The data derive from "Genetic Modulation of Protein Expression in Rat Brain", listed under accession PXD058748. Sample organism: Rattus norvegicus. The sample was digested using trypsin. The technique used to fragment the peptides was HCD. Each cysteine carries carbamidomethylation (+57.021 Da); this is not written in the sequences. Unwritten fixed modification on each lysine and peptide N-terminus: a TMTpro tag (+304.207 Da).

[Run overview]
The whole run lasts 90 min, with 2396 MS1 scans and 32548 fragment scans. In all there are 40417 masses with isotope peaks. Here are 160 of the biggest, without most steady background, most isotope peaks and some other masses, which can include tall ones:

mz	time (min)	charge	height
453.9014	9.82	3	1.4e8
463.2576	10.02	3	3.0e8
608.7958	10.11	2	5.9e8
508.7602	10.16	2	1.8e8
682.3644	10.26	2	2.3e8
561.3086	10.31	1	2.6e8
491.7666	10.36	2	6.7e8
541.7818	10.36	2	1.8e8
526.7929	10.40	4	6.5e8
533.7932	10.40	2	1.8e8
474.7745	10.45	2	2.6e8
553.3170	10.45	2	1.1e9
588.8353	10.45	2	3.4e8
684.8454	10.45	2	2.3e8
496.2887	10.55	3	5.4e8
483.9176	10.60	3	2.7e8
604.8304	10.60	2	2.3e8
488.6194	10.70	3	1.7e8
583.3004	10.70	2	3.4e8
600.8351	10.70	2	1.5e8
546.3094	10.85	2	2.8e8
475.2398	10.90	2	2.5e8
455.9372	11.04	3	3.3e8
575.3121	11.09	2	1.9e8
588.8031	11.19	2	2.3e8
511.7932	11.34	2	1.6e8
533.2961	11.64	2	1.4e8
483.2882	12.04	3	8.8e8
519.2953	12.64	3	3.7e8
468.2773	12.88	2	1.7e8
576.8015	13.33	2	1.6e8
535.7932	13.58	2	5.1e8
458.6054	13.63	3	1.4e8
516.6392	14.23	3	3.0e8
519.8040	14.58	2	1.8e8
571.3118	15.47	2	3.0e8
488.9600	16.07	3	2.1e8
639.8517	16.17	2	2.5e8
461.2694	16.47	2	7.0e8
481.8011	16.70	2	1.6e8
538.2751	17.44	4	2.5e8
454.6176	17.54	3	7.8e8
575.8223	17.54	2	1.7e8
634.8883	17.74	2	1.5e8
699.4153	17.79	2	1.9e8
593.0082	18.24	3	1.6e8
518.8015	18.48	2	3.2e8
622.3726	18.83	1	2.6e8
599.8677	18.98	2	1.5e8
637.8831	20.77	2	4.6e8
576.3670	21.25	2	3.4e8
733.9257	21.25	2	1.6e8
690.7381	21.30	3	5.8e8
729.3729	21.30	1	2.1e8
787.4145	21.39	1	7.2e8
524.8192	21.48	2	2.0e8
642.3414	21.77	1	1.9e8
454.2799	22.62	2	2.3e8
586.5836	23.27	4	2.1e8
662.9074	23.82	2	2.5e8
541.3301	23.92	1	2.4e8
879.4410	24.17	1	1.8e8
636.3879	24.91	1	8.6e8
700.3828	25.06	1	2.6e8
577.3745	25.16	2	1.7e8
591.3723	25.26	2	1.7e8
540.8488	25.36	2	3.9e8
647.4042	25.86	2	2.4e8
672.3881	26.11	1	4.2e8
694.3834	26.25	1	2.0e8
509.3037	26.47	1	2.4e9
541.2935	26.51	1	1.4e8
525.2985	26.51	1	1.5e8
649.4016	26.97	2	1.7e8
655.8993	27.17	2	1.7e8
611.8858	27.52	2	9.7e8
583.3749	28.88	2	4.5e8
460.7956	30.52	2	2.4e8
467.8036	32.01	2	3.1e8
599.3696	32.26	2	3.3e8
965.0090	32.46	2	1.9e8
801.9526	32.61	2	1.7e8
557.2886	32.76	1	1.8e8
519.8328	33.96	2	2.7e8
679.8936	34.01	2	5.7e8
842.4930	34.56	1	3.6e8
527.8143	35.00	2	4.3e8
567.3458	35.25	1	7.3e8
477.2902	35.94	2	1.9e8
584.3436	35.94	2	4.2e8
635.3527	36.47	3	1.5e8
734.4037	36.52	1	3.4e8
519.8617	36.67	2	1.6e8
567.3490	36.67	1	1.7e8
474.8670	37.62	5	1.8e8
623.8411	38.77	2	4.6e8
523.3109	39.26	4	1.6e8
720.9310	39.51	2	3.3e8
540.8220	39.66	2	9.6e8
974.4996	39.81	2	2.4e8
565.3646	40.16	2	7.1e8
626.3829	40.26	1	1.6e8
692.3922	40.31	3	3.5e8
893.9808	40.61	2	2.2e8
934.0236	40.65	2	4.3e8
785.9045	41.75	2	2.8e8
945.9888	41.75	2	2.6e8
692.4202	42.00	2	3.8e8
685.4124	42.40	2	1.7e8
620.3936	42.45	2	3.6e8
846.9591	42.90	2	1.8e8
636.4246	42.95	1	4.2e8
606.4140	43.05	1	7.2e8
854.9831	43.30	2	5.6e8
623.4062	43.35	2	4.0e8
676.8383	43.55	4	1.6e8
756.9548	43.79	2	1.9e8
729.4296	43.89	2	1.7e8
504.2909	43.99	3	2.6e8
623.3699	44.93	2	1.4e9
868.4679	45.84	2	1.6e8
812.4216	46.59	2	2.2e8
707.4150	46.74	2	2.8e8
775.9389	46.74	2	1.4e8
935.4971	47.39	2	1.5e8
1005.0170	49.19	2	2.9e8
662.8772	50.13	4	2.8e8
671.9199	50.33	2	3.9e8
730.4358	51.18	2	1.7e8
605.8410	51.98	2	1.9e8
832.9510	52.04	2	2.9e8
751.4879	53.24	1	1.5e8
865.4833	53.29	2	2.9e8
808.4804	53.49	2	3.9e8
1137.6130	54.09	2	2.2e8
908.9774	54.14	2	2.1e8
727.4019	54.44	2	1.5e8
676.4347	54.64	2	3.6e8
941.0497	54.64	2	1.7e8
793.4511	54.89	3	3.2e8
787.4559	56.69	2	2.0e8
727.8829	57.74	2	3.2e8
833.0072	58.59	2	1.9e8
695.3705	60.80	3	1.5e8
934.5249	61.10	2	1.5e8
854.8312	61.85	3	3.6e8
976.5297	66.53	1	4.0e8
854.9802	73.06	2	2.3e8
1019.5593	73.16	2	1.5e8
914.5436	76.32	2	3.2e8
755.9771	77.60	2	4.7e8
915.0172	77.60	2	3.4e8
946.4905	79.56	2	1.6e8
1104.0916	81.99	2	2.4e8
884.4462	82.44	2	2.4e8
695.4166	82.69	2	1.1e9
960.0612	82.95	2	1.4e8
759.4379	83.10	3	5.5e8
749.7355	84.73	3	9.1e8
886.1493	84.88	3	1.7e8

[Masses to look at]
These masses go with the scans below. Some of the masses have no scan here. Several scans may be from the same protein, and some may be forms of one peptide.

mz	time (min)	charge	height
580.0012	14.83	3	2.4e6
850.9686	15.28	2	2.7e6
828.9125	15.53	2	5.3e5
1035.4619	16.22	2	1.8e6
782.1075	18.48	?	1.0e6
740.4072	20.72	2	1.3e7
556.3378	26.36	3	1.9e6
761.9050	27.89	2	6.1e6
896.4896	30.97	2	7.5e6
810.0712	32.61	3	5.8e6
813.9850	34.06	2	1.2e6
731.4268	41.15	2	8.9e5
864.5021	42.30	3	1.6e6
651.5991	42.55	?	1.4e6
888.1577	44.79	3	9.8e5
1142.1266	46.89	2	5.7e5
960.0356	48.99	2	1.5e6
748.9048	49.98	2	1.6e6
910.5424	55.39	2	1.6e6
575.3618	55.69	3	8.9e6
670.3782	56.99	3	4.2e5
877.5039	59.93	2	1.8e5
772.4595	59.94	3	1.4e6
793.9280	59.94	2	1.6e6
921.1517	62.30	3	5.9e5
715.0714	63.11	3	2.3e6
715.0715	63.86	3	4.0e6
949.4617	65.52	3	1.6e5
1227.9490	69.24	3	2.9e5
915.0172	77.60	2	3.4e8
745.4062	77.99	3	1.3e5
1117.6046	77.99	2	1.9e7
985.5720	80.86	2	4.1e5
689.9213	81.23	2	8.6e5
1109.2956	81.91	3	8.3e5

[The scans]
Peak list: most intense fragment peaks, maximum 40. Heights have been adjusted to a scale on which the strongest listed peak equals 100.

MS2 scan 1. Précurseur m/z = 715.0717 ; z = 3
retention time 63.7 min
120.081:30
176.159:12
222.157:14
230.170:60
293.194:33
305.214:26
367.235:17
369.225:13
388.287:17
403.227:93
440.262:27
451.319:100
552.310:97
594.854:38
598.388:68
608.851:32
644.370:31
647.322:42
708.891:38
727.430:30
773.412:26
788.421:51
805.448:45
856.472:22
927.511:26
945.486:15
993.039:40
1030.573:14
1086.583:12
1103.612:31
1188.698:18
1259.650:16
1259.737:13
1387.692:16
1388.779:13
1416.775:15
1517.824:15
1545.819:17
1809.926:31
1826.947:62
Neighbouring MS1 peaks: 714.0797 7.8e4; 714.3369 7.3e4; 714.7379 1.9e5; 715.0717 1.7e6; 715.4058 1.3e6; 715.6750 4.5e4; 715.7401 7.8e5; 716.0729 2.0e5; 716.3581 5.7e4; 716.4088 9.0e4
Putative peptide: TGRADIANLAEEFK
Reliability: firm, 99%
Assignments: 451.319 = y1, 552.310 = b8^2, 403.227 = b5^2, 598.388 = y2, 788.421 = b5-NH3, 805.448 = b5, 708.891 = b11^2, 608.851 = b9^2, 644.370 = b10^2, 1103.612 = b8, 120.081 = Imm-F, 727.430 = y3, 773.412 = b12^2, 305.214 = intact tag, 927.511 = y5, 856.472 = y4, 1545.819 = b12, 1416.775 = b11, 1517.824 = a12, 1388.779 = a11, 1086.583 = b8-NH3

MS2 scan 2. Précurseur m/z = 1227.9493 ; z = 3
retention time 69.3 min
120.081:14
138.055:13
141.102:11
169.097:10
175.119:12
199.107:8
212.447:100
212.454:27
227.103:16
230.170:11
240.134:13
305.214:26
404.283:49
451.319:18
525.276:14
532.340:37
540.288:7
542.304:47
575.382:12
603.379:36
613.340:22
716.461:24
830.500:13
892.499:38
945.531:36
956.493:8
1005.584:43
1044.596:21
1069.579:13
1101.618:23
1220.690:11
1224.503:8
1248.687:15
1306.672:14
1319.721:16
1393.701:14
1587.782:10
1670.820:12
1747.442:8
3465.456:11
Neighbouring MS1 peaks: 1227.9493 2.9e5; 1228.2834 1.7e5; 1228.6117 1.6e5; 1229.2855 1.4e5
Putative peptide: VQALNDVGFAPEPAAVM[Oxidation]GHSGEDLPM[Oxidation]VAPGNVR
Reliability: good, 90%
Assignments: 404.283 = b1, 542.304 = y5, 1005.584 = y10-CH4SO, 892.499 = y9-CH4SO, 532.340 = b2, 945.531 = b6, 603.379 = b3, 305.214 = intact tag, 716.461 = b4, 1101.618 = b8, 613.340 = y6, 1044.596 = b7, 1319.721 = b10, 227.103 = int(PE), 1248.687 = b9, 525.276 = y5-NH3, 120.081 = Imm-F, 1306.672 = y13-CH4SO, 1393.701 = y14-CH4SO, 240.134 = int(PAA), 830.500 = b5, 1069.579 = y10, 575.382 = a3, 175.119 = y1, 141.102 = int(AP-CO), 1220.690 = a9, 169.097 = int(AP), 1587.782 = y16-CH4SO, 956.493 = y9, 199.107 = int(PE-CO)

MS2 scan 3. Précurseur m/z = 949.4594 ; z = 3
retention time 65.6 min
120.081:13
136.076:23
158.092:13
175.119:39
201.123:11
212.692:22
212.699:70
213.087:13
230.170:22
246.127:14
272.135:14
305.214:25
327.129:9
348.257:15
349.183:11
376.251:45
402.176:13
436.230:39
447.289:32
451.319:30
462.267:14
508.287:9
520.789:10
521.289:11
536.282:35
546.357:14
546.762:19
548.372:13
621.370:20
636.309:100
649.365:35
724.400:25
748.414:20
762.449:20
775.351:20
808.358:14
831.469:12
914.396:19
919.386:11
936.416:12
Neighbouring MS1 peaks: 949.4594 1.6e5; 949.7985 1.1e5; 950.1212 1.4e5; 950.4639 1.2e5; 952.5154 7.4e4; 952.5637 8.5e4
Putative peptide: ACLISLGYDVENDRQGDAEFNR
Reliability: firm, 99%
Assignments: 636.309 = y5, 376.251 = b1, 175.119 = y1, 436.230 = y3, 649.365 = b3, 536.282 = b2, 305.214 = intact tag, 136.076 = Imm-Y, 775.351 = y13^2, 762.449 = b4, 621.370 = a3, 546.762 = y9^2, 914.396 = y15^2, 348.257 = a1, 272.135 = y2-NH3, 808.358 = y7, 120.081 = Imm-F, 158.092 = y1-NH3, 936.416 = y8, 831.469 = b5-H2O, 201.123 = int(IS), 919.386 = y8-NH3, 508.287 = a2

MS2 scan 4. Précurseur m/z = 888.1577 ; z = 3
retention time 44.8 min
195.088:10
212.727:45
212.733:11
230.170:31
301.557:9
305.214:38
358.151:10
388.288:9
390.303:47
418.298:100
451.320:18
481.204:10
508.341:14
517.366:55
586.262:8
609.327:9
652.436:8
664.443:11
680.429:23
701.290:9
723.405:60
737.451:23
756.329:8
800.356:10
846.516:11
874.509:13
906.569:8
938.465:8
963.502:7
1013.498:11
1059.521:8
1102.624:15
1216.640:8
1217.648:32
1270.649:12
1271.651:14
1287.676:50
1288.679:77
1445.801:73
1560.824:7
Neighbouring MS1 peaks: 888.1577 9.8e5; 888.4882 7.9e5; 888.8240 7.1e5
Putative peptide: IVYGHLDDPANQEIERGK
Reliability: good, 90%
Assignments: 418.298 = b1, 1445.801 = y10, 723.405 = y10^2, 517.366 = b2, 390.303 = a1, 305.214 = intact tag, 1217.648 = b8, 680.429 = b3, 737.451 = b4, 451.320 = y1, 1102.624 = b7, 508.341 = y2, 874.509 = b5, 664.443 = y3, 846.516 = a5, 481.204 = int(HLDD), 195.088 = int(GH), 358.151 = int(YGH), 609.327 = b8^2, 652.436 = a3, 906.569 = y5, 963.502 = y14^2, 1560.824 = y11

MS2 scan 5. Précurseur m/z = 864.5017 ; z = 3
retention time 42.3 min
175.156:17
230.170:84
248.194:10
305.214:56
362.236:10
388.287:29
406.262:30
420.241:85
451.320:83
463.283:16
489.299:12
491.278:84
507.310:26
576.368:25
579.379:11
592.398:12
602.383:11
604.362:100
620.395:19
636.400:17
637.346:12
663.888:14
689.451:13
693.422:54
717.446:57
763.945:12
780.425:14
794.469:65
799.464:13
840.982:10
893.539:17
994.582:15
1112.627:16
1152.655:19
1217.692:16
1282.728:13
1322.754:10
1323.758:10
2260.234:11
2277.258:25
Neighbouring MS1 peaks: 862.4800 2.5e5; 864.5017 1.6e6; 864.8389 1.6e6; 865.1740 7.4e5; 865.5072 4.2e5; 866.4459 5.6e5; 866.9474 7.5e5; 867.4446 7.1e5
Putative peptide: TTICGKGLSATVTGGQK
Reliability: firm, 99%
Assignments: 451.320 = y1, 794.469 = y5, 305.214 = intact tag, 693.422 = y4, 406.262 = b1, 507.310 = b2, 620.395 = b3, 1152.655 = y9, 893.539 = y6, 636.400 = y3, 994.582 = y7, 780.425 = b4, 663.888 = b7^2, 799.464 = b10^2, 763.945 = b9^2, 592.398 = a3, 489.299 = b2-H2O, 602.383 = b3-H2O, 579.379 = y2, 1323.758 = y11 13C, 1322.754 = y11, 840.982 = b11-H2O^2

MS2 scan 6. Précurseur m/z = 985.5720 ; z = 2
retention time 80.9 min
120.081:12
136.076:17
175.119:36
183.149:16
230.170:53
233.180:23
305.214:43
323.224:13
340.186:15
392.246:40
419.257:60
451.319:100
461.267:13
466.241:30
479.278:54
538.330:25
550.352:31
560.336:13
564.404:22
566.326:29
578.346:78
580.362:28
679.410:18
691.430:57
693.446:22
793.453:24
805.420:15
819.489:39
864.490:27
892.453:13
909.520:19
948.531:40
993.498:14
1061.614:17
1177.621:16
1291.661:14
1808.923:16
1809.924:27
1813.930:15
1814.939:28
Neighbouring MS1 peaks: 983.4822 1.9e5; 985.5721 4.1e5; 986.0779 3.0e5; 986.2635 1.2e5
Putative peptide: SSVIQELSELEK
Reliability: firm, 99%
Assignments: 451.319 = y1, 578.346 = b3, 691.430 = b4, 479.278 = b2, 305.214 = intact tag, 948.531 = b6, 392.246 = b1, 819.489 = b5, 550.352 = a3, 580.362 = y2, 693.446 = y3, 909.520 = y5, 1061.614 = b7, 461.267 = b2-H2O, 560.336 = b3-H2O

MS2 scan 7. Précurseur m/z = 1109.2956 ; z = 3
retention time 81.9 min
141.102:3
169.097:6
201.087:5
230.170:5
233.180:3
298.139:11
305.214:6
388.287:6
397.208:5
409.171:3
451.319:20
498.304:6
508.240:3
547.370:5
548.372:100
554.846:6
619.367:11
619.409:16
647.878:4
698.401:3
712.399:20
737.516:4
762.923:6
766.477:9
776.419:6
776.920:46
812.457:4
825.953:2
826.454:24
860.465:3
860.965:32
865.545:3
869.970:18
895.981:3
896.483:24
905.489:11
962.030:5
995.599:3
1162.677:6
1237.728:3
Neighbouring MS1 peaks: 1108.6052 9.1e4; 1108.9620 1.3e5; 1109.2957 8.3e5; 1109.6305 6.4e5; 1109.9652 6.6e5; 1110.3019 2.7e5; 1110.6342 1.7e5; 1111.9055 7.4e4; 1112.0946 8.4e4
Putative peptide: KEEIEGEEVSALIQPAEVFAPK
Reliability: firm, 99%
Assignments: 548.372 = y2, 776.920 = b8^2, 860.965 = b10-H2O^2, 896.483 = b11-H2O^2, 826.454 = b9^2, 712.399 = b7^2, 451.319 = y1, 869.970 = b10^2, 619.409 = y3, 298.139 = int(PAE), 905.489 = b11^2, 619.367 = b5^2, 766.477 = y4, 305.214 = intact tag, 169.097 = int(PA), 1162.677 = y8, 498.304 = b3^2, 554.846 = b4^2, 962.030 = b12^2, 397.208 = int(PAEV), 201.087 = int(AE), 647.878 = b6^2, 737.516 = b1, 995.599 = b3, 865.545 = y5, 1237.728 = b5, 141.102 = int(PA-CO)

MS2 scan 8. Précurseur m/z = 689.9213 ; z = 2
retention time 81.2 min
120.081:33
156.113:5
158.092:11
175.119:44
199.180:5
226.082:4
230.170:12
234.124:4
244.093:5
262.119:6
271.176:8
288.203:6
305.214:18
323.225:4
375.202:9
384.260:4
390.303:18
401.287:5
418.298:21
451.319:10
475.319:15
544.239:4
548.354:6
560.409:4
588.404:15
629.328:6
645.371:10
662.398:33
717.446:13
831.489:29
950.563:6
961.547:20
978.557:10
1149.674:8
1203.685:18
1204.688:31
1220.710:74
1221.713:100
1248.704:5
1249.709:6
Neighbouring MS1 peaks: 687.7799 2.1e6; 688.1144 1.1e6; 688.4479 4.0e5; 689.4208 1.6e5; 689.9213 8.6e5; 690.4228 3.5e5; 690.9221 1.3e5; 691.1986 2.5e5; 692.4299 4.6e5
Putative peptide: IGLENFLLR
Reliability: firm, 99%
Assignments: 175.119 = y1, 120.081 = Imm-F, 662.398 = y5, 831.489 = b5, 418.298 = b1, 961.547 = y8, 305.214 = intact tag, 390.303 = a1, 588.404 = b3, 475.319 = b2, 717.446 = b4, 158.092 = y1-NH3, 645.371 = y5-NH3, 978.557 = b6, 375.202 = int(NFL), 271.176 = y2-NH3, 950.563 = a6, 288.203 = y2, 262.119 = int(NF), 548.354 = y4, 244.093 = int(EN), 401.287 = y3, 226.082 = int(EN-H2O), 234.124 = int(NF-CO), 384.260 = y3-NH3, 560.409 = a3

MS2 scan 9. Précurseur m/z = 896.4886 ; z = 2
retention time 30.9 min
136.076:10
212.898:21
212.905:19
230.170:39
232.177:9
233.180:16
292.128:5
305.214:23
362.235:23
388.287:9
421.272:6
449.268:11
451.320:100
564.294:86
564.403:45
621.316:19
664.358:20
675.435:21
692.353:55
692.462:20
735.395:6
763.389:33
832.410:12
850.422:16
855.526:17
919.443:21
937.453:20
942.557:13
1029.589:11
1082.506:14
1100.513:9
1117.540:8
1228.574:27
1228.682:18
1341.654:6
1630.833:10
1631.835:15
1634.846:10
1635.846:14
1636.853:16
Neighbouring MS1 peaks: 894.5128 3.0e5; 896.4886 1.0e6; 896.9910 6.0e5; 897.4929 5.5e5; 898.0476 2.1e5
Putative peptide: GSDGAASSYQLK
Reliability: firm, 99%
Assignments: 451.320 = y1, 564.294 = b3, 692.353 = b5, 564.403 = y2, 763.389 = b6, 1228.574 = b10, 362.235 = b1, 305.214 = intact tag, 919.443 = b8-H2O, 675.435 = y3-NH3, 664.358 = a5, 692.462 = y3, 937.453 = b8, 621.316 = b4, 1228.682 = y9, 855.526 = y4, 850.422 = b7, 1082.506 = b9-H2O, 942.557 = y5, 832.410 = b7-H2O, 1029.589 = y6, 449.268 = b2, 136.076 = Imm-Y, 1100.513 = b9, 421.272 = a2, 735.395 = a6, 1341.654 = b11, 292.128 = int(YQ)

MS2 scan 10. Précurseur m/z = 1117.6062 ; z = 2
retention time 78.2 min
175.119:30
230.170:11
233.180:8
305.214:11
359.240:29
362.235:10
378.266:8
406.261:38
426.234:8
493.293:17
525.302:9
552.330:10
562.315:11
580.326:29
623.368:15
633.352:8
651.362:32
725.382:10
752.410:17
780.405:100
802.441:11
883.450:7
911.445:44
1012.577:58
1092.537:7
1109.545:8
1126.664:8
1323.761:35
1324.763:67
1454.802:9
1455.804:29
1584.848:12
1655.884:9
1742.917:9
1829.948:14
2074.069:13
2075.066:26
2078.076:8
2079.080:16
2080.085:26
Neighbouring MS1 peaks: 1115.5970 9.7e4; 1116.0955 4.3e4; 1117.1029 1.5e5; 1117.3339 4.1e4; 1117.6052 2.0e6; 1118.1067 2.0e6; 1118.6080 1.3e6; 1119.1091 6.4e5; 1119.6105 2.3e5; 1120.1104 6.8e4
Putative peptide: TSSAEMPTIPLGSAVEAIR
Reliability: firm, 99%
Assignments: 780.405 = b5, 1012.577 = y10, 911.445 = b6, 406.261 = b1, 1323.761 = y13, 651.362 = b4, 175.119 = y1, 359.240 = y3, 580.326 = b3, 493.293 = b2, 752.410 = a5, 623.368 = a4, 562.315 = b3-H2O, 802.441 = y8, 305.214 = intact tag, 552.330 = a3, 525.302 = int(PLGSAV), 1454.802 = y14, 633.352 = b4-H2O, 378.266 = a1, 426.234 = int(PLGSA), 1109.545 = b8, 883.450 = a6

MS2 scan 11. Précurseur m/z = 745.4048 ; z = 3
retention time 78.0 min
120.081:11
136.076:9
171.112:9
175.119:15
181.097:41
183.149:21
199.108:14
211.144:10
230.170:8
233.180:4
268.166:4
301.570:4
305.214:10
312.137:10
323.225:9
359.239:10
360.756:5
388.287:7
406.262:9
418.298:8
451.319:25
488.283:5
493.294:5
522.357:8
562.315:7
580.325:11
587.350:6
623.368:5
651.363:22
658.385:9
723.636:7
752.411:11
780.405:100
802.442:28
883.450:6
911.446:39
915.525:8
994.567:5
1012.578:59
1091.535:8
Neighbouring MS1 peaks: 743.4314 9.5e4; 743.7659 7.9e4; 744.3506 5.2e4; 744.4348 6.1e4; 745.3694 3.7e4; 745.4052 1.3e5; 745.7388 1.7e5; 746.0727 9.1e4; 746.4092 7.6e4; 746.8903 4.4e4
The same neutral mass as scan 10, at another charge and at about the same time. The peaks in common include that scan's b3, b4, b5, b6, y1, y3, y8 and y10.
Putative peptide: TSSAEMPTIPLGSAVEAIR
Reliability: firm, 99%
Assignments: 780.405 = b5, 1012.578 = y10, 181.097 = int(PT-H2O), 911.446 = b6, 802.442 = y8, 651.363 = b4, 183.149 = int(IP-CO), 175.119 = y1, 199.108 = int(PT), 752.411 = a5, 580.325 = b3, 359.239 = y3, 211.144 = int(IP), 305.214 = intact tag, 171.112 = int(LG), 658.385 = y6, 406.262 = b1, 1091.535 = b8-H2O, 915.525 = y9, 562.315 = b3-H2O, 883.450 = a6, 587.350 = y5, 493.294 = b2, 994.567 = y10-H2O, 623.368 = a4, 488.283 = y4, 268.166 = int(PLG)

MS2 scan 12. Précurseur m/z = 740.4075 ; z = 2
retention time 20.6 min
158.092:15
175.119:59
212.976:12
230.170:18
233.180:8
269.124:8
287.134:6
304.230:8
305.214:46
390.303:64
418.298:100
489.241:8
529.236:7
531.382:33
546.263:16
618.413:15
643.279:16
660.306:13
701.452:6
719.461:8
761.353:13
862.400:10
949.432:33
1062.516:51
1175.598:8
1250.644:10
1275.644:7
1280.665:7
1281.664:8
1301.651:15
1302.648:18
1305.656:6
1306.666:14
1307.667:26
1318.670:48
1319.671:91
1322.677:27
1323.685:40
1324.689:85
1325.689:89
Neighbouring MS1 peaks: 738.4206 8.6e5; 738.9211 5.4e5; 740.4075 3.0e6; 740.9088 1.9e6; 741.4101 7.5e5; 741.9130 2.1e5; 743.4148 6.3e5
Putative peptide: IISTTNGGQER
Reliability: firm, 99%
Assignments: 418.298 = b1, 390.303 = a1, 175.119 = y1, 1062.516 = y10, 305.214 = intact tag, 949.432 = y9, 531.382 = b2, 546.263 = y5, 643.279 = y6-NH3, 618.413 = b3, 158.092 = y1-NH3, 761.353 = y7, 660.306 = y6, 862.400 = y8, 489.241 = y4, 719.461 = b4, 529.236 = y5-NH3, 701.452 = b4-H2O, 287.134 = y2-NH3

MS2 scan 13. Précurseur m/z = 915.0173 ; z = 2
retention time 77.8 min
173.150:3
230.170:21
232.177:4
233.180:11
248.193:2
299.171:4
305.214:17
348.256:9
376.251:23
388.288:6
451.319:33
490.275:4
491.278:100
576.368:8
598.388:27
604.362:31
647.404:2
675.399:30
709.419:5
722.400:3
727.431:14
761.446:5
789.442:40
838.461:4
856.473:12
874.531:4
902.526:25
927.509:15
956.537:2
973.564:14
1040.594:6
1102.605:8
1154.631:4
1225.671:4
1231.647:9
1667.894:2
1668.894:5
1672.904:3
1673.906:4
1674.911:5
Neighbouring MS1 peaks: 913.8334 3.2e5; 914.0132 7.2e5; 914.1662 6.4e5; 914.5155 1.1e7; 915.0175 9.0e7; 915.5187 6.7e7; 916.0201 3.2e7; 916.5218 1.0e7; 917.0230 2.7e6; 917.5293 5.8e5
Relative to scan 1, this peptide measures about 314.17 Da lighter. Recurring here: scan 1's y1, y2, y3, y4 and y5. Shifted by that mass: scan 1's b5 to 491.278 (b2 here), b8 to 789.442 (b5 here), b11 to 1102.605 (b8 here), b12 to 1231.647 (b9 here).
Putative peptide: ADIANLAEEFK
Reliability: firm, 99%
Assignments: 491.278 = b2, 789.442 = b5, 451.319 = y1, 604.362 = b3, 675.399 = b4, 598.388 = y2, 902.526 = b6, 376.251 = b1, 305.214 = intact tag, 927.509 = y5, 973.564 = b7, 727.431 = y3, 856.473 = y4, 348.256 = a1, 1231.647 = b9, 576.368 = a3, 1102.605 = b8, 1040.594 = y6, 709.419 = y3-H2O, 761.446 = a5, 838.461 = y4-H2O, 874.531 = a6, 299.171 = int(IAN), 1154.631 = y7, 1225.671 = y8, 647.404 = a4, 956.537 = b7-NH3

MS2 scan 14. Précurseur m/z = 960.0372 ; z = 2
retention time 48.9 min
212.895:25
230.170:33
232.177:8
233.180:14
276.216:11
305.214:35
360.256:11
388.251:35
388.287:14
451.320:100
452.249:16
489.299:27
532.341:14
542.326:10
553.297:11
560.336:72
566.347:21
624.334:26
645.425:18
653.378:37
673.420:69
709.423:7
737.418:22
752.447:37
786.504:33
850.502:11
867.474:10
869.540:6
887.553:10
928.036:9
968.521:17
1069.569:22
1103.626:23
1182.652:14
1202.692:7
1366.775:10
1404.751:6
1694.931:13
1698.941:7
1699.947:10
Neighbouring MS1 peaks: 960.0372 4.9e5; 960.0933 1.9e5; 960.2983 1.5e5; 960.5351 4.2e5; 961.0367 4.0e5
Putative peptide: M[Oxidation]TAILTTDVSDK
Reliability: firm, 99%
Assignments: 451.320 = y1, 560.336 = b3-CH4SO, 673.420 = b4-CH4SO, 752.447 = y4, 653.378 = y3, 305.214 = intact tag, 786.504 = b5-CH4SO, 489.299 = b2-CH4SO, 624.334 = b3, 1103.626 = b8-CH4SO, 737.418 = b4, 1069.569 = y7, 566.347 = y2, 968.521 = y6, 452.249 = b1, 1182.652 = y8, 553.297 = b2, 850.502 = b5, 1366.775 = y10, 867.474 = y5, 887.553 = b6-CH4SO, 928.036 = precursor-CH4SO^2, 709.423 = a4, 1202.692 = b9-CH4SO, 1404.751 = b11-CH4SO

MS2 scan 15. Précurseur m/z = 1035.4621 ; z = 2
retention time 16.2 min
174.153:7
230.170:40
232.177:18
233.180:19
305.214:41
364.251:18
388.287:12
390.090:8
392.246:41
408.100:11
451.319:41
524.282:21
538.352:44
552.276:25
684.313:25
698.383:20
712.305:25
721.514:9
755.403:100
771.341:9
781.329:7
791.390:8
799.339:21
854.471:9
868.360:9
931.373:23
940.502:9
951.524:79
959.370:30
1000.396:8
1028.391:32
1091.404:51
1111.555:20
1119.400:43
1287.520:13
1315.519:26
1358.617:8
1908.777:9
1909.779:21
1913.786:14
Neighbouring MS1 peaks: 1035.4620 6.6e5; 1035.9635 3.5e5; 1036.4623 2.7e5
Putative peptide: SCCSCCPVGCSK
Reliability: firm, 99%
Assignments: 755.403 = y4, 951.524 = y6, 1091.404 = a6, 538.352 = y2, 1119.400 = b6, 451.319 = y1, 392.246 = b1, 305.214 = intact tag, 959.370 = b5, 1315.519 = b8, 712.305 = b3, 684.313 = a3, 552.276 = b2, 931.373 = a5, 799.339 = b4, 524.282 = a2, 1111.555 = y7, 698.383 = y3, 364.251 = a1, 1287.520 = a8, 408.100 = int(CCS), 854.471 = y5, 771.341 = a4, 1358.617 = y9, 390.090 = int(CCS-H2O), 781.329 = b4-H2O

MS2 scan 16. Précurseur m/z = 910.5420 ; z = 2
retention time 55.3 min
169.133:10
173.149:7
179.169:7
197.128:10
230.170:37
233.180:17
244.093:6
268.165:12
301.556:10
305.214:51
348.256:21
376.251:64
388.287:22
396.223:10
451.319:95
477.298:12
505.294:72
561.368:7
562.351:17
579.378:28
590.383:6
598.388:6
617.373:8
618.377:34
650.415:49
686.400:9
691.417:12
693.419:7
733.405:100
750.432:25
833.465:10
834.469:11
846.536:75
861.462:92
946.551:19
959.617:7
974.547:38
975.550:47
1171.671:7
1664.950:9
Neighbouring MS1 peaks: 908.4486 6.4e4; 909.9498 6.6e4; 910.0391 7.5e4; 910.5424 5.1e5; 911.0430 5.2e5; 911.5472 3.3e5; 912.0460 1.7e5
Putative peptide: AELDQLPVAQK
Reliability: firm, 99%
Assignments: 733.405 = b4, 451.319 = y1, 861.462 = b5, 846.536 = y5, 505.294 = b2, 376.251 = b1, 305.214 = intact tag, 650.415 = y3, 975.550 = b6 13C, 974.547 = b6, 618.377 = b3, 579.378 = y2, 348.256 = a1, 946.551 = a6, 562.351 = y2-NH3, 268.165 = int(PVA), 477.298 = a2, 834.469 = a5 13C, 833.465 = a5, 197.128 = int(PV), 169.133 = int(PV-CO), 396.223 = int(PVAQ), 959.617 = y6, 561.368 = y2-H2O, 590.383 = a3, 244.093 = int(DQ)

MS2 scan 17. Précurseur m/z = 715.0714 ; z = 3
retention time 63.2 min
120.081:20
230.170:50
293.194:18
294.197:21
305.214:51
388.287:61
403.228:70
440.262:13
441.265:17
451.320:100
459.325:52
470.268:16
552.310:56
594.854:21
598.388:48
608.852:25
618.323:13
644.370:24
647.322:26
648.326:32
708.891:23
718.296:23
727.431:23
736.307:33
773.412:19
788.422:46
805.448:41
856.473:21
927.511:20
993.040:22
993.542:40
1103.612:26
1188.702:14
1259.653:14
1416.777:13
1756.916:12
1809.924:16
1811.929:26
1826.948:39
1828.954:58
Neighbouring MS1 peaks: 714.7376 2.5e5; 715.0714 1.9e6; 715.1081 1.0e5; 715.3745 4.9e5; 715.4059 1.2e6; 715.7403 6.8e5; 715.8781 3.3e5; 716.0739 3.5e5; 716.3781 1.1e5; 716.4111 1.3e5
The same precursor as scan 1. The peaks in common include that scan's b11, b11^2, b12^2, y1, y2, y3, y4 and y5.
Putative peptide: TGRADIANLAEEFK
Reliability: firm, 99%
Assignments: 451.320 = y1, 403.228 = b5^2, 552.310 = b8^2, 305.214 = intact tag, 598.388 = y2, 788.422 = b5-NH3, 805.448 = b5, 1103.612 = b8, 608.852 = b9^2, 644.370 = b10^2, 708.891 = b11^2, 727.431 = y3, 856.473 = y4, 120.081 = Imm-F, 927.511 = y5, 773.412 = b12^2, 1416.777 = b11

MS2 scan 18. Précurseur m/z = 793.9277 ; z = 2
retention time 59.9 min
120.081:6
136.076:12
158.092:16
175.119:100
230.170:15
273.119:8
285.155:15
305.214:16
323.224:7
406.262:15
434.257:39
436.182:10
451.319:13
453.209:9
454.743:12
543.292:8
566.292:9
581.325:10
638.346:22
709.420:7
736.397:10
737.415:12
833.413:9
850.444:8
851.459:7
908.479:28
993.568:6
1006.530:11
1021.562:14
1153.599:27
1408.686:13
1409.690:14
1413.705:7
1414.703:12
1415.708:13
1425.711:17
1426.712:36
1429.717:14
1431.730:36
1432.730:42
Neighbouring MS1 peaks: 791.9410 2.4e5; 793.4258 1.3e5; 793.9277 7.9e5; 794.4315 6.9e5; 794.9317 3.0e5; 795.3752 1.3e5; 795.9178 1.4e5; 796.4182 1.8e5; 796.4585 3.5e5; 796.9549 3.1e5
Putative peptide: EFGVNGLIYDR
Reliability: firm, 99%
Assignments: 175.119 = y1, 434.257 = b1, 908.479 = b6, 1153.599 = y10, 638.346 = b3, 305.214 = intact tag, 158.092 = y1-NH3, 406.262 = a1, 285.155 = int(NGL), 1021.562 = b7, 737.415 = b4, 136.076 = Imm-Y, 1006.530 = y9, 736.397 = y6, 436.182 = y3-NH3, 581.325 = b2, 566.292 = y4, 833.413 = y7-NH3, 453.209 = y3, 273.119 = y2-NH3, 850.444 = y7, 709.420 = a4, 851.459 = b5, 993.568 = a7, 120.081 = Imm-F

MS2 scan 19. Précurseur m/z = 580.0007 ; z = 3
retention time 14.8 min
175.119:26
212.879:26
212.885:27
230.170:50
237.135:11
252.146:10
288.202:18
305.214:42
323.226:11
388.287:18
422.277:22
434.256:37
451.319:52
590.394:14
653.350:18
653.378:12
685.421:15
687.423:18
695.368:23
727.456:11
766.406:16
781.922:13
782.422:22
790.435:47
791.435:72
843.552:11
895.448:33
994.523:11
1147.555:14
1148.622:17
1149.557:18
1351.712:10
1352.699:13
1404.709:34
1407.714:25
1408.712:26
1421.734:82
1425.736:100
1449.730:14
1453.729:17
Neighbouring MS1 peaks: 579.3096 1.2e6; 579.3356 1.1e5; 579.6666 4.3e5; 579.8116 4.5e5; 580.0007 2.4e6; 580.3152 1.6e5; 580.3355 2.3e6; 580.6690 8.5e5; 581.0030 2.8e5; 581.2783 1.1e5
Putative peptide: EFNAEVHRK
Reliability: firm, 99%
Assignments: 451.319 = y1, 305.214 = intact tag, 434.256 = b1, 895.448 = b5, 695.368 = b3, 422.277 = y4^2, 766.406 = b4, 590.394 = y2-NH3, 994.523 = b6, 843.552 = y4, 727.456 = y3-NH3

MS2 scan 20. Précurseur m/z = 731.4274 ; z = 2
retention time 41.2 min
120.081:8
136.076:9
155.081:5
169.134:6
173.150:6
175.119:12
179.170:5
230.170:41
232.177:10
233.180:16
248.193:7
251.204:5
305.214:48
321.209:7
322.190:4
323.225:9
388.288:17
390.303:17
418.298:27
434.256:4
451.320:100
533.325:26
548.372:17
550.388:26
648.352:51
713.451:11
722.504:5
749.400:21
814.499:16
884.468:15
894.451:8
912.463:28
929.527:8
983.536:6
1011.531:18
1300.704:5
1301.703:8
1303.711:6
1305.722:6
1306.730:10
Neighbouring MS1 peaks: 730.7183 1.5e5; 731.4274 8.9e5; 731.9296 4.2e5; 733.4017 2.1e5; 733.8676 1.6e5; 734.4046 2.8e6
Putative peptide: LDDTYVK
Reliability: firm, 99%
Assignments: 451.320 = y1, 648.352 = b3, 305.214 = intact tag, 912.463 = b5, 418.298 = b1, 533.325 = b2, 550.388 = y2, 749.400 = b4, 1011.531 = b6, 390.303 = a1, 814.499 = y4, 884.468 = a5, 713.451 = y3, 136.076 = Imm-Y, 929.527 = y5, 894.451 = b5-H2O, 983.536 = a6

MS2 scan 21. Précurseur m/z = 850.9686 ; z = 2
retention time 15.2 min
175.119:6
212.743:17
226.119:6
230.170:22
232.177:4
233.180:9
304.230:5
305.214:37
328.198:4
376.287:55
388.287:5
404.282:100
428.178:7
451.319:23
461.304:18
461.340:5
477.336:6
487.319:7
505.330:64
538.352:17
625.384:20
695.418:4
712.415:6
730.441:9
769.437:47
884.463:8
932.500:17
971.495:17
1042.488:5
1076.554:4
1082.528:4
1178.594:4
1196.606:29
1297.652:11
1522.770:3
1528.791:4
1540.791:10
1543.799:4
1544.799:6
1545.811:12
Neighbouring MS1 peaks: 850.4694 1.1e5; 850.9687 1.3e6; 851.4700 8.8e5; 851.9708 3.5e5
Putative peptide: VTPQSDGSSSK
Reliability: firm, 99%
Assignments: 404.282 = b1, 505.330 = b2, 376.287 = a1, 769.437 = y5, 305.214 = intact tag, 1196.606 = y9, 451.319 = y1, 625.384 = y3, 932.500 = b6, 971.495 = y7, 538.352 = y2, 1297.652 = y10, 730.441 = b4, 884.463 = y6, 428.178 = int(PQSD), 487.319 = b2-H2O, 712.415 = y4, 226.119 = int(PQ), 477.336 = a2, 1082.528 = y8-NH3, 1076.554 = b8, 1178.594 = y9-H2O

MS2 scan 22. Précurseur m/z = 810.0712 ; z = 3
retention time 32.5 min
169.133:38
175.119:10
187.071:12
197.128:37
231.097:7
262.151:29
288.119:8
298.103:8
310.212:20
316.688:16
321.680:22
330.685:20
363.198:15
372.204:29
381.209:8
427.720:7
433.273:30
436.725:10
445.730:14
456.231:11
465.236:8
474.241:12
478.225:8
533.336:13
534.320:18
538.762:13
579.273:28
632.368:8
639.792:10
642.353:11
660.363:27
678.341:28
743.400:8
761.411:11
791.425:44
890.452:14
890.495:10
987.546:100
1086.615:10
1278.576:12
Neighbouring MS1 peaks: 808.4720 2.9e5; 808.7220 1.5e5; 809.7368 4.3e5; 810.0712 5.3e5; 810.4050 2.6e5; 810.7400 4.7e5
Putative peptide: QM[Oxidation]GSTEGESDVPVLVTSESR
Reliability: good, 90%
Assignments: 987.546 = y9, 791.425 = y7, 433.273 = b1, 262.151 = y2, 579.273 = y5, 678.341 = y6, 660.363 = b4-CH4SO, 310.212 = int(PVL), 890.452 = b6-CH4SO, 1278.576 = b10-CH4SO, 761.411 = b5-CH4SO, 890.495 = y8, 1086.615 = y10, 175.119 = y1, 288.119 = int(TEG), 478.225 = y4

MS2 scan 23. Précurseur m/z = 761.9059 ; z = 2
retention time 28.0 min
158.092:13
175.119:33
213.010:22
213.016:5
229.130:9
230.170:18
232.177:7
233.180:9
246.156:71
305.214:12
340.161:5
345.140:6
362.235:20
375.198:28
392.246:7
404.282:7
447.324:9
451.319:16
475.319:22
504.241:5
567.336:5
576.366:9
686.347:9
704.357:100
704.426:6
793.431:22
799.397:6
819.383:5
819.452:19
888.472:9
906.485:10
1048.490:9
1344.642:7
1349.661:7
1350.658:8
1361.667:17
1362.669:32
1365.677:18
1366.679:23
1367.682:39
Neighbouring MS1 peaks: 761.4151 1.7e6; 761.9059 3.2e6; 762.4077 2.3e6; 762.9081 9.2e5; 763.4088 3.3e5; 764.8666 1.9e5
Putative peptide: GITQDSIEEAR
Reliability: firm, 99%
Assignments: 704.357 = y6, 246.156 = y2, 175.119 = y1, 375.198 = y3, 475.319 = b2, 362.235 = b1, 819.452 = b5, 158.092 = y1-NH3, 305.214 = intact tag, 906.485 = b6, 447.324 = a2, 686.347 = y6-H2O, 229.130 = y2-NH3, 888.472 = b6-H2O, 1048.490 = y9, 576.366 = b3, 704.426 = b4, 345.140 = int(TQD), 504.241 = y4, 819.383 = y7

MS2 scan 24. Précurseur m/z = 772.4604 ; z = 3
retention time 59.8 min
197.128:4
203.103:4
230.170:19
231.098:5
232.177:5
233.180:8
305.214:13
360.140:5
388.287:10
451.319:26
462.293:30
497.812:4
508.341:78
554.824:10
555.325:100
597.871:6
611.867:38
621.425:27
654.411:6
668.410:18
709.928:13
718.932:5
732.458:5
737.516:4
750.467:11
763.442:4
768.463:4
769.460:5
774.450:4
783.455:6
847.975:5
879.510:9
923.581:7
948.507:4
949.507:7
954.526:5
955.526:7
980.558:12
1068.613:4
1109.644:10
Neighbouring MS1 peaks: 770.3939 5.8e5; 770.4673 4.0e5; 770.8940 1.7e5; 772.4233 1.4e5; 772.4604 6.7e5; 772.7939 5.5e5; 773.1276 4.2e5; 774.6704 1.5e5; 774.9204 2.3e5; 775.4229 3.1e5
Putative peptide: KADADLLTEEIGK
Reliability: firm, 99%
Assignments: 555.325 = b5^2, 508.341 = y2, 611.867 = b6^2, 462.293 = b3^2, 621.425 = y3, 451.319 = y1, 668.410 = b7^2, 709.928 = b8-H2O^2, 305.214 = intact tag, 980.558 = y6, 750.467 = y4, 1109.644 = b5, 879.510 = y5, 923.581 = b3, 783.455 = b9^2, 847.975 = b10^2, 718.932 = b8^2, 732.458 = y4-H2O, 231.098 = int(TE), 360.140 = int(TEE), 737.516 = b1, 497.812 = b4^2, 774.450 = b9-H2O^2, 203.103 = int(TE-CO)

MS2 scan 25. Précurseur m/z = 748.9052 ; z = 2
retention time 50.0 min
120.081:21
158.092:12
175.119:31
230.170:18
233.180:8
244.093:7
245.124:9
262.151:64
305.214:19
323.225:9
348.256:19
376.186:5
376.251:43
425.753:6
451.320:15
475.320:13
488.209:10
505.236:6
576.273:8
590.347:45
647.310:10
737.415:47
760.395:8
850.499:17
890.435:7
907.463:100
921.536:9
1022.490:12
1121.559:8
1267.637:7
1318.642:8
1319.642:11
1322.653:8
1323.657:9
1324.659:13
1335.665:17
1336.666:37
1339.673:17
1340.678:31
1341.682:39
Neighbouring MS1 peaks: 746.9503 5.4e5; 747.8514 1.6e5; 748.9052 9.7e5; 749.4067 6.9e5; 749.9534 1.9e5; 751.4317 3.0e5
Putative peptide: AVDFLAANESR
Reliability: firm, 99%
Assignments: 907.463 = y8, 262.151 = y2, 737.415 = b4, 590.347 = b3, 376.251 = b1, 175.119 = y1, 120.081 = Imm-F, 348.256 = a1, 305.214 = intact tag, 850.499 = b5, 475.320 = b2, 158.092 = y1-NH3, 1022.490 = y9, 488.209 = y4-NH3, 647.310 = y6, 921.536 = b6, 245.124 = y2-NH3, 1121.559 = y10, 760.395 = y7, 576.273 = y5, 244.093 = int(NE), 890.435 = y8-NH3, 505.236 = y4, 376.186 = int(DFL)

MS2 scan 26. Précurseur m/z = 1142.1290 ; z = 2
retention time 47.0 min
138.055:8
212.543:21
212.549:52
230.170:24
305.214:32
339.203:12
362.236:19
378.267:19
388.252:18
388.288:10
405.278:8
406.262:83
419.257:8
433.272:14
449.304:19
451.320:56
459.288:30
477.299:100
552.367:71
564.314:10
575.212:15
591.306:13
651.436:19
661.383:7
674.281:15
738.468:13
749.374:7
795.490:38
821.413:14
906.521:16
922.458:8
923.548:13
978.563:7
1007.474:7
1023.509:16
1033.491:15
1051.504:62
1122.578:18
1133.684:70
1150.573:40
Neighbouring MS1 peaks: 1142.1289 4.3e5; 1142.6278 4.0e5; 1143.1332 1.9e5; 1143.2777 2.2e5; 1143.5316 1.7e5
Putative peptide: TAPSCTEVPLQGSVTK
Reliability: firm, 99%
Assignments: 477.299 = b2, 406.262 = b1, 552.367 = y2, 1133.684 = y8, 1051.504 = b7, 451.320 = y1, 1150.573 = b8, 795.490 = y5, 305.214 = intact tag, 459.288 = b2-H2O, 378.267 = a1, 651.436 = y3, 449.304 = a2, 1122.578 = a8, 1023.509 = a7, 906.521 = y6-NH3, 674.281 = int(PSCTEV), 1033.491 = b7-H2O, 575.212 = int(PSCTE), 821.413 = b5, 738.468 = y4, 923.548 = y6, 339.203 = int(PLQ), 922.458 = b6, 661.383 = b4

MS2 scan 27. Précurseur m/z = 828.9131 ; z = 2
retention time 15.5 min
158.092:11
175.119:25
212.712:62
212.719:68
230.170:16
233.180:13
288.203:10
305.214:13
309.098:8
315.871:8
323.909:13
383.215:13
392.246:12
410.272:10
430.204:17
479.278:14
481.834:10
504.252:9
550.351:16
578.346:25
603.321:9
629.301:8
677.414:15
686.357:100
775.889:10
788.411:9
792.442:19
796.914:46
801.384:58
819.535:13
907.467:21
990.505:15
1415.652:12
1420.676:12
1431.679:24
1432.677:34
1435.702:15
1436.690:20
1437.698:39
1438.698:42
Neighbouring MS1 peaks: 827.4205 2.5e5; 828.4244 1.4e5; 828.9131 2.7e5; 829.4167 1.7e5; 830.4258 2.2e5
Putative peptide: SSVVDDM[Oxidation]VQSNR
Reliability: firm, 99%
Assignments: 686.357 = y6-CH4SO, 801.384 = y7-CH4SO, 796.914 = precursor-CH4SO^2, 175.119 = y1, 578.346 = b3, 907.467 = b6, 792.442 = b5, 550.351 = a3, 677.414 = b4, 990.505 = b7-CH4SO, 479.278 = b2, 305.214 = intact tag, 392.246 = b1, 158.092 = y1-NH3, 504.252 = y4, 603.321 = y5

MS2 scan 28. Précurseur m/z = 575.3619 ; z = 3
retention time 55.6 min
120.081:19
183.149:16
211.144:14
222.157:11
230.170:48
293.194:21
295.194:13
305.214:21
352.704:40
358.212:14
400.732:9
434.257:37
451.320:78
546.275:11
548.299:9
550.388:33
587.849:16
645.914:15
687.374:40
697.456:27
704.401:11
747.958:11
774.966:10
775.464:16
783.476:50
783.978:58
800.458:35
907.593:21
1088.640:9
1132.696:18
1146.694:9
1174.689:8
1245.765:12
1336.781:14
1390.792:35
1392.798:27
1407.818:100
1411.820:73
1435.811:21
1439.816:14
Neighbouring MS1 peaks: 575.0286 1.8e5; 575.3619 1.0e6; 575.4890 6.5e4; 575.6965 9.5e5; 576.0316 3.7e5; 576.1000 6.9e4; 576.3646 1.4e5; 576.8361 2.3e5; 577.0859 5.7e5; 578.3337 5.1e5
Putative peptide: ENRLPLFVK
Reliability: firm, 99%
Assignments: 451.320 = y1, 687.374 = b3-NH3, 352.704 = b3^2, 434.257 = b1, 800.458 = b4-NH3, 550.388 = y2, 697.456 = y3, 305.214 = intact tag, 907.593 = y5, 120.081 = Imm-F, 587.849 = b7^2, 645.914 = y8^2, 358.212 = int(PLF), 704.401 = b3, 1146.694 = a7, 548.299 = b2, 400.732 = b4-NH3^2, 1174.689 = b7

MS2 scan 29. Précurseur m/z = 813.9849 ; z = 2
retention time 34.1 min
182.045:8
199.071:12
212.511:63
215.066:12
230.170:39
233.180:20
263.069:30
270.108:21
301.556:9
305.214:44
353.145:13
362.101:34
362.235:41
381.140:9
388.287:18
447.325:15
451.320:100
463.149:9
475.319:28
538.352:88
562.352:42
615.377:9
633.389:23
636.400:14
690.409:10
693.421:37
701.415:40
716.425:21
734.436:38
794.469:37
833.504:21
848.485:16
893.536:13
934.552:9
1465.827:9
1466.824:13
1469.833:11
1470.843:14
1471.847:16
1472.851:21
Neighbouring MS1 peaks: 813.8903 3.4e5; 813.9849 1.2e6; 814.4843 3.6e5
Against scan 5, the neutral mass is about 964.53 Da lighter. Shared peaks include that scan's y1, y3, y4, y5 and y6.
Putative peptide: GLSATVTGGQK
Reliability: firm, 99%
Assignments: 451.320 = y1, 305.214 = intact tag, 562.352 = b3, 362.235 = b1, 734.436 = b5, 794.469 = y5, 693.421 = y4, 475.319 = b2, 633.389 = b4, 833.504 = b6, 716.425 = b5-H2O, 447.325 = a2, 636.400 = y3, 893.536 = y6, 934.552 = b7, 615.377 = b4-H2O

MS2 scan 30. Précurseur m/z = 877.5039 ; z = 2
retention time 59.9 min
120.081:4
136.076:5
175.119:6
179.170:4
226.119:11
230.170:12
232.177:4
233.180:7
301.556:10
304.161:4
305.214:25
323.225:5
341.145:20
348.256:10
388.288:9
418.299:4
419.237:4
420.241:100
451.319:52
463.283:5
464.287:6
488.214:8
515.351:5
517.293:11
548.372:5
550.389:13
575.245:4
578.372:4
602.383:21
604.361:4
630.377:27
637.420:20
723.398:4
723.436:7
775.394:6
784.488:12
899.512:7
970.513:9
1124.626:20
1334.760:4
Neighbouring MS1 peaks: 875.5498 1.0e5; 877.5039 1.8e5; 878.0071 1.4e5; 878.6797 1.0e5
Putative peptide: DPLPQDFSVK
Reliability: firm, 99%
Assignments: 420.241 = b1, 451.319 = y1, 630.377 = b3, 305.214 = intact tag, 602.383 = a3, 1124.626 = y7, 341.145 = int(PQD), 637.420 = y3, 550.389 = y2, 784.488 = y4, 226.119 = int(PQ), 517.293 = b2, 970.513 = b6, 488.214 = int(PQDF), 899.512 = y5, 575.245 = int(PQDFS), 1334.760 = y9, 120.081 = Imm-F

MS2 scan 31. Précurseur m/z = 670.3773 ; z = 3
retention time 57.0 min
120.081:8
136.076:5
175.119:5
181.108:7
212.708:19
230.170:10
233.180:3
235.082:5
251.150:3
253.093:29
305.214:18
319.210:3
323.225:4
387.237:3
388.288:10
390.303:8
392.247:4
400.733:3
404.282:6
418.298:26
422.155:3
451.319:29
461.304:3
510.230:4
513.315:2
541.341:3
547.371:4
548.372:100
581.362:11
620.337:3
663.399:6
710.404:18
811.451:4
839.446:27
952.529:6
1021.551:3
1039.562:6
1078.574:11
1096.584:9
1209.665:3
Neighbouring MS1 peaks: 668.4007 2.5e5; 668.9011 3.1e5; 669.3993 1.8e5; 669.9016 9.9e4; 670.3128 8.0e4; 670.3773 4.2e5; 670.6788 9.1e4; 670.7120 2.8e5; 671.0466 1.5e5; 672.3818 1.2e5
Putative peptide: IYEELSGIHDPK
Reliability: firm, 99%
Assignments: 548.372 = y2, 451.319 = y1, 253.093 = int(HD), 839.446 = b4, 418.298 = b1, 710.404 = b3, 305.214 = intact tag, 581.362 = b2, 1078.574 = b7-H2O, 1096.584 = b7, 390.303 = a1, 952.529 = b5, 1039.562 = b6, 663.399 = y3, 136.076 = Imm-Y, 811.451 = a4, 400.733 = y4^2, 1209.665 = b8, 422.155 = int(YEE), 251.150 = int(IH), 1021.551 = b6-H2O

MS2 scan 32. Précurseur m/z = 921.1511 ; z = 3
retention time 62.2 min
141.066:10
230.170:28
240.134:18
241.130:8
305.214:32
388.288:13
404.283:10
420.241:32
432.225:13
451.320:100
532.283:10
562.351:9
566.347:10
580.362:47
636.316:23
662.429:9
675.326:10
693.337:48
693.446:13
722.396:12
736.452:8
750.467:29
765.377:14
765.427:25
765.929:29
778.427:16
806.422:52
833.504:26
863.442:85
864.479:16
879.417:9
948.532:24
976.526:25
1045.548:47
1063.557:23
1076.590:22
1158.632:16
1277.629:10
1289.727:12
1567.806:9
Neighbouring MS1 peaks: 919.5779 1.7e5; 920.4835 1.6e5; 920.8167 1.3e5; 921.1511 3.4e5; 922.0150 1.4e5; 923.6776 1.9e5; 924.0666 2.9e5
Putative peptide: DSEGLGISIIGM[Oxidation]GAGADM[Oxidation]GLEK
Reliability: good, 90%
Assignments: 451.320 = y1, 863.442 = b6, 806.422 = b5, 693.337 = b4, 1045.548 = b8-H2O, 580.362 = y2, 420.241 = b1, 305.214 = intact tag, 750.467 = y4, 833.504 = y5-CH4SO, 976.526 = b7, 948.532 = a7, 1063.557 = b8, 636.316 = b3, 1076.590 = y8-CH4SO, 1158.632 = b9-H2O, 778.427 = a5, 693.446 = y3, 1289.727 = b10, 675.326 = b4-H2O, 562.351 = y2-H2O

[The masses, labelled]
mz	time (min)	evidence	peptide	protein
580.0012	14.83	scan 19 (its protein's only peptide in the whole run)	EFNAEVHRK	Rpl5 (rests on one peptide)
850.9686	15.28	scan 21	VTPQSDGSSSK	Hspa4
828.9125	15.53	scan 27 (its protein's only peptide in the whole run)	SSVVDDM[Oxidation]VQSNR	Isyna1 (rests on one peptide)
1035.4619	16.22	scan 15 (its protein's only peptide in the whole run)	SCCSCCPVGCSK	Mt1 (rests on one peptide)
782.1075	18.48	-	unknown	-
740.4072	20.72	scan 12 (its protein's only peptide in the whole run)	IISTTNGGQER	Maob (rests on one peptide)
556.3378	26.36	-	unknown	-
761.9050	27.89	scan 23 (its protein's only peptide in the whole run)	GITQDSIEEAR	Ppp1r16a (rests on one peptide)
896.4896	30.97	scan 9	GSDGAASSYQLK	Dctn1
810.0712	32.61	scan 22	QM[Oxidation]GSTEGESDVPVLVTSESR	Ank2
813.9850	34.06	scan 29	GLSATVTGGQK	Plp1
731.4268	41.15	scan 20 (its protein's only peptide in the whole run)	LDDTYVK	Dnajc7 (rests on one peptide)
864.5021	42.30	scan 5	TTICGKGLSATVTGGQK	Plp1
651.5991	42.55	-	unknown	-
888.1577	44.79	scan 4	IVYGHLDDPANQEIERGK	Aco2
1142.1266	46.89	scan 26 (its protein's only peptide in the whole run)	TAPSCTEVPLQGSVTK	Mkrn1 (rests on one peptide)
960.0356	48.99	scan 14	M[Oxidation]TAILTTDVSDK	Ank2
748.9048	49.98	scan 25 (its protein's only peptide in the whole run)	AVDFLAANESR	Lemd3 (rests on one peptide)
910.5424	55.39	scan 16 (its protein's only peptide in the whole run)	AELDQLPVAQK	Abcg2 (rests on one peptide)
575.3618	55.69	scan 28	ENRLPLFVK	Ank2
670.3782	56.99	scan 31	IYEELSGIHDPK	Grin3a
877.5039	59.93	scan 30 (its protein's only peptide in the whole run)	DPLPQDFSVK	Ctsf (rests on one peptide)
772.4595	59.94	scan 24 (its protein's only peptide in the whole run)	KADADLLTEEIGK	Snx7 (rests on one peptide)
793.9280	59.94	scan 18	EFGVNGLIYDR	Gpcpd1
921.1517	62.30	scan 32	DSEGLGISIIGM[Oxidation]GAGADM[Oxidation]GLEK	Ppp1r9b
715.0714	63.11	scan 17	TGRADIANLAEEFK	Aco2
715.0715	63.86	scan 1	TGRADIANLAEEFK	Aco2
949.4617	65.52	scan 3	ACLISLGYDVENDRQGDAEFNR	Actn4
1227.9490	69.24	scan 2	VQALNDVGFAPEPAAVM[Oxidation]GHSGEDLPM[Oxidation]VAPGNVR	Nrcam
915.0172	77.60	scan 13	ADIANLAEEFK	Aco2
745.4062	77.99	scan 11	TSSAEMPTIPLGSAVEAIR	Immt
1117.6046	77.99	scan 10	TSSAEMPTIPLGSAVEAIR	Immt
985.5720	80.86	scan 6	SSVIQELSELEK	Grin3a
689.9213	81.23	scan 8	IGLENFLLR	Snx4
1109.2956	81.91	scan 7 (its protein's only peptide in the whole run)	KEEIEGEEVSALIQPAEVFAPK	Sbf2 (rests on one peptide)

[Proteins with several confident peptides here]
- Scans 1, 4, 13 and 17: 3 peptides of Aconitate hydratase, mitochondrial (Aco2, Q9ER34). These scans cover residues 69-86 and 310-323 of its 780 residues.
- Scans 5 and 29: 2 peptides of Myelin proteolipid protein (Plp1, P60203). These scans cover residues 106-122 of its 277 residues.
- Scans 6 and 31: 2 peptides of Glutamate receptor ionotropic, NMDA 3A (Grin3a, Q9R1M7). These scans cover residues 773-784 and 1093-1104 of its 1135 residues.
- Scans 14, 22 and 28: 3 peptides of Ankyrin 2 (Ank2, F1M5N3). These scans cover residues 1371-1379, 1480-1491 and 2599-2618 of its 4017 residues.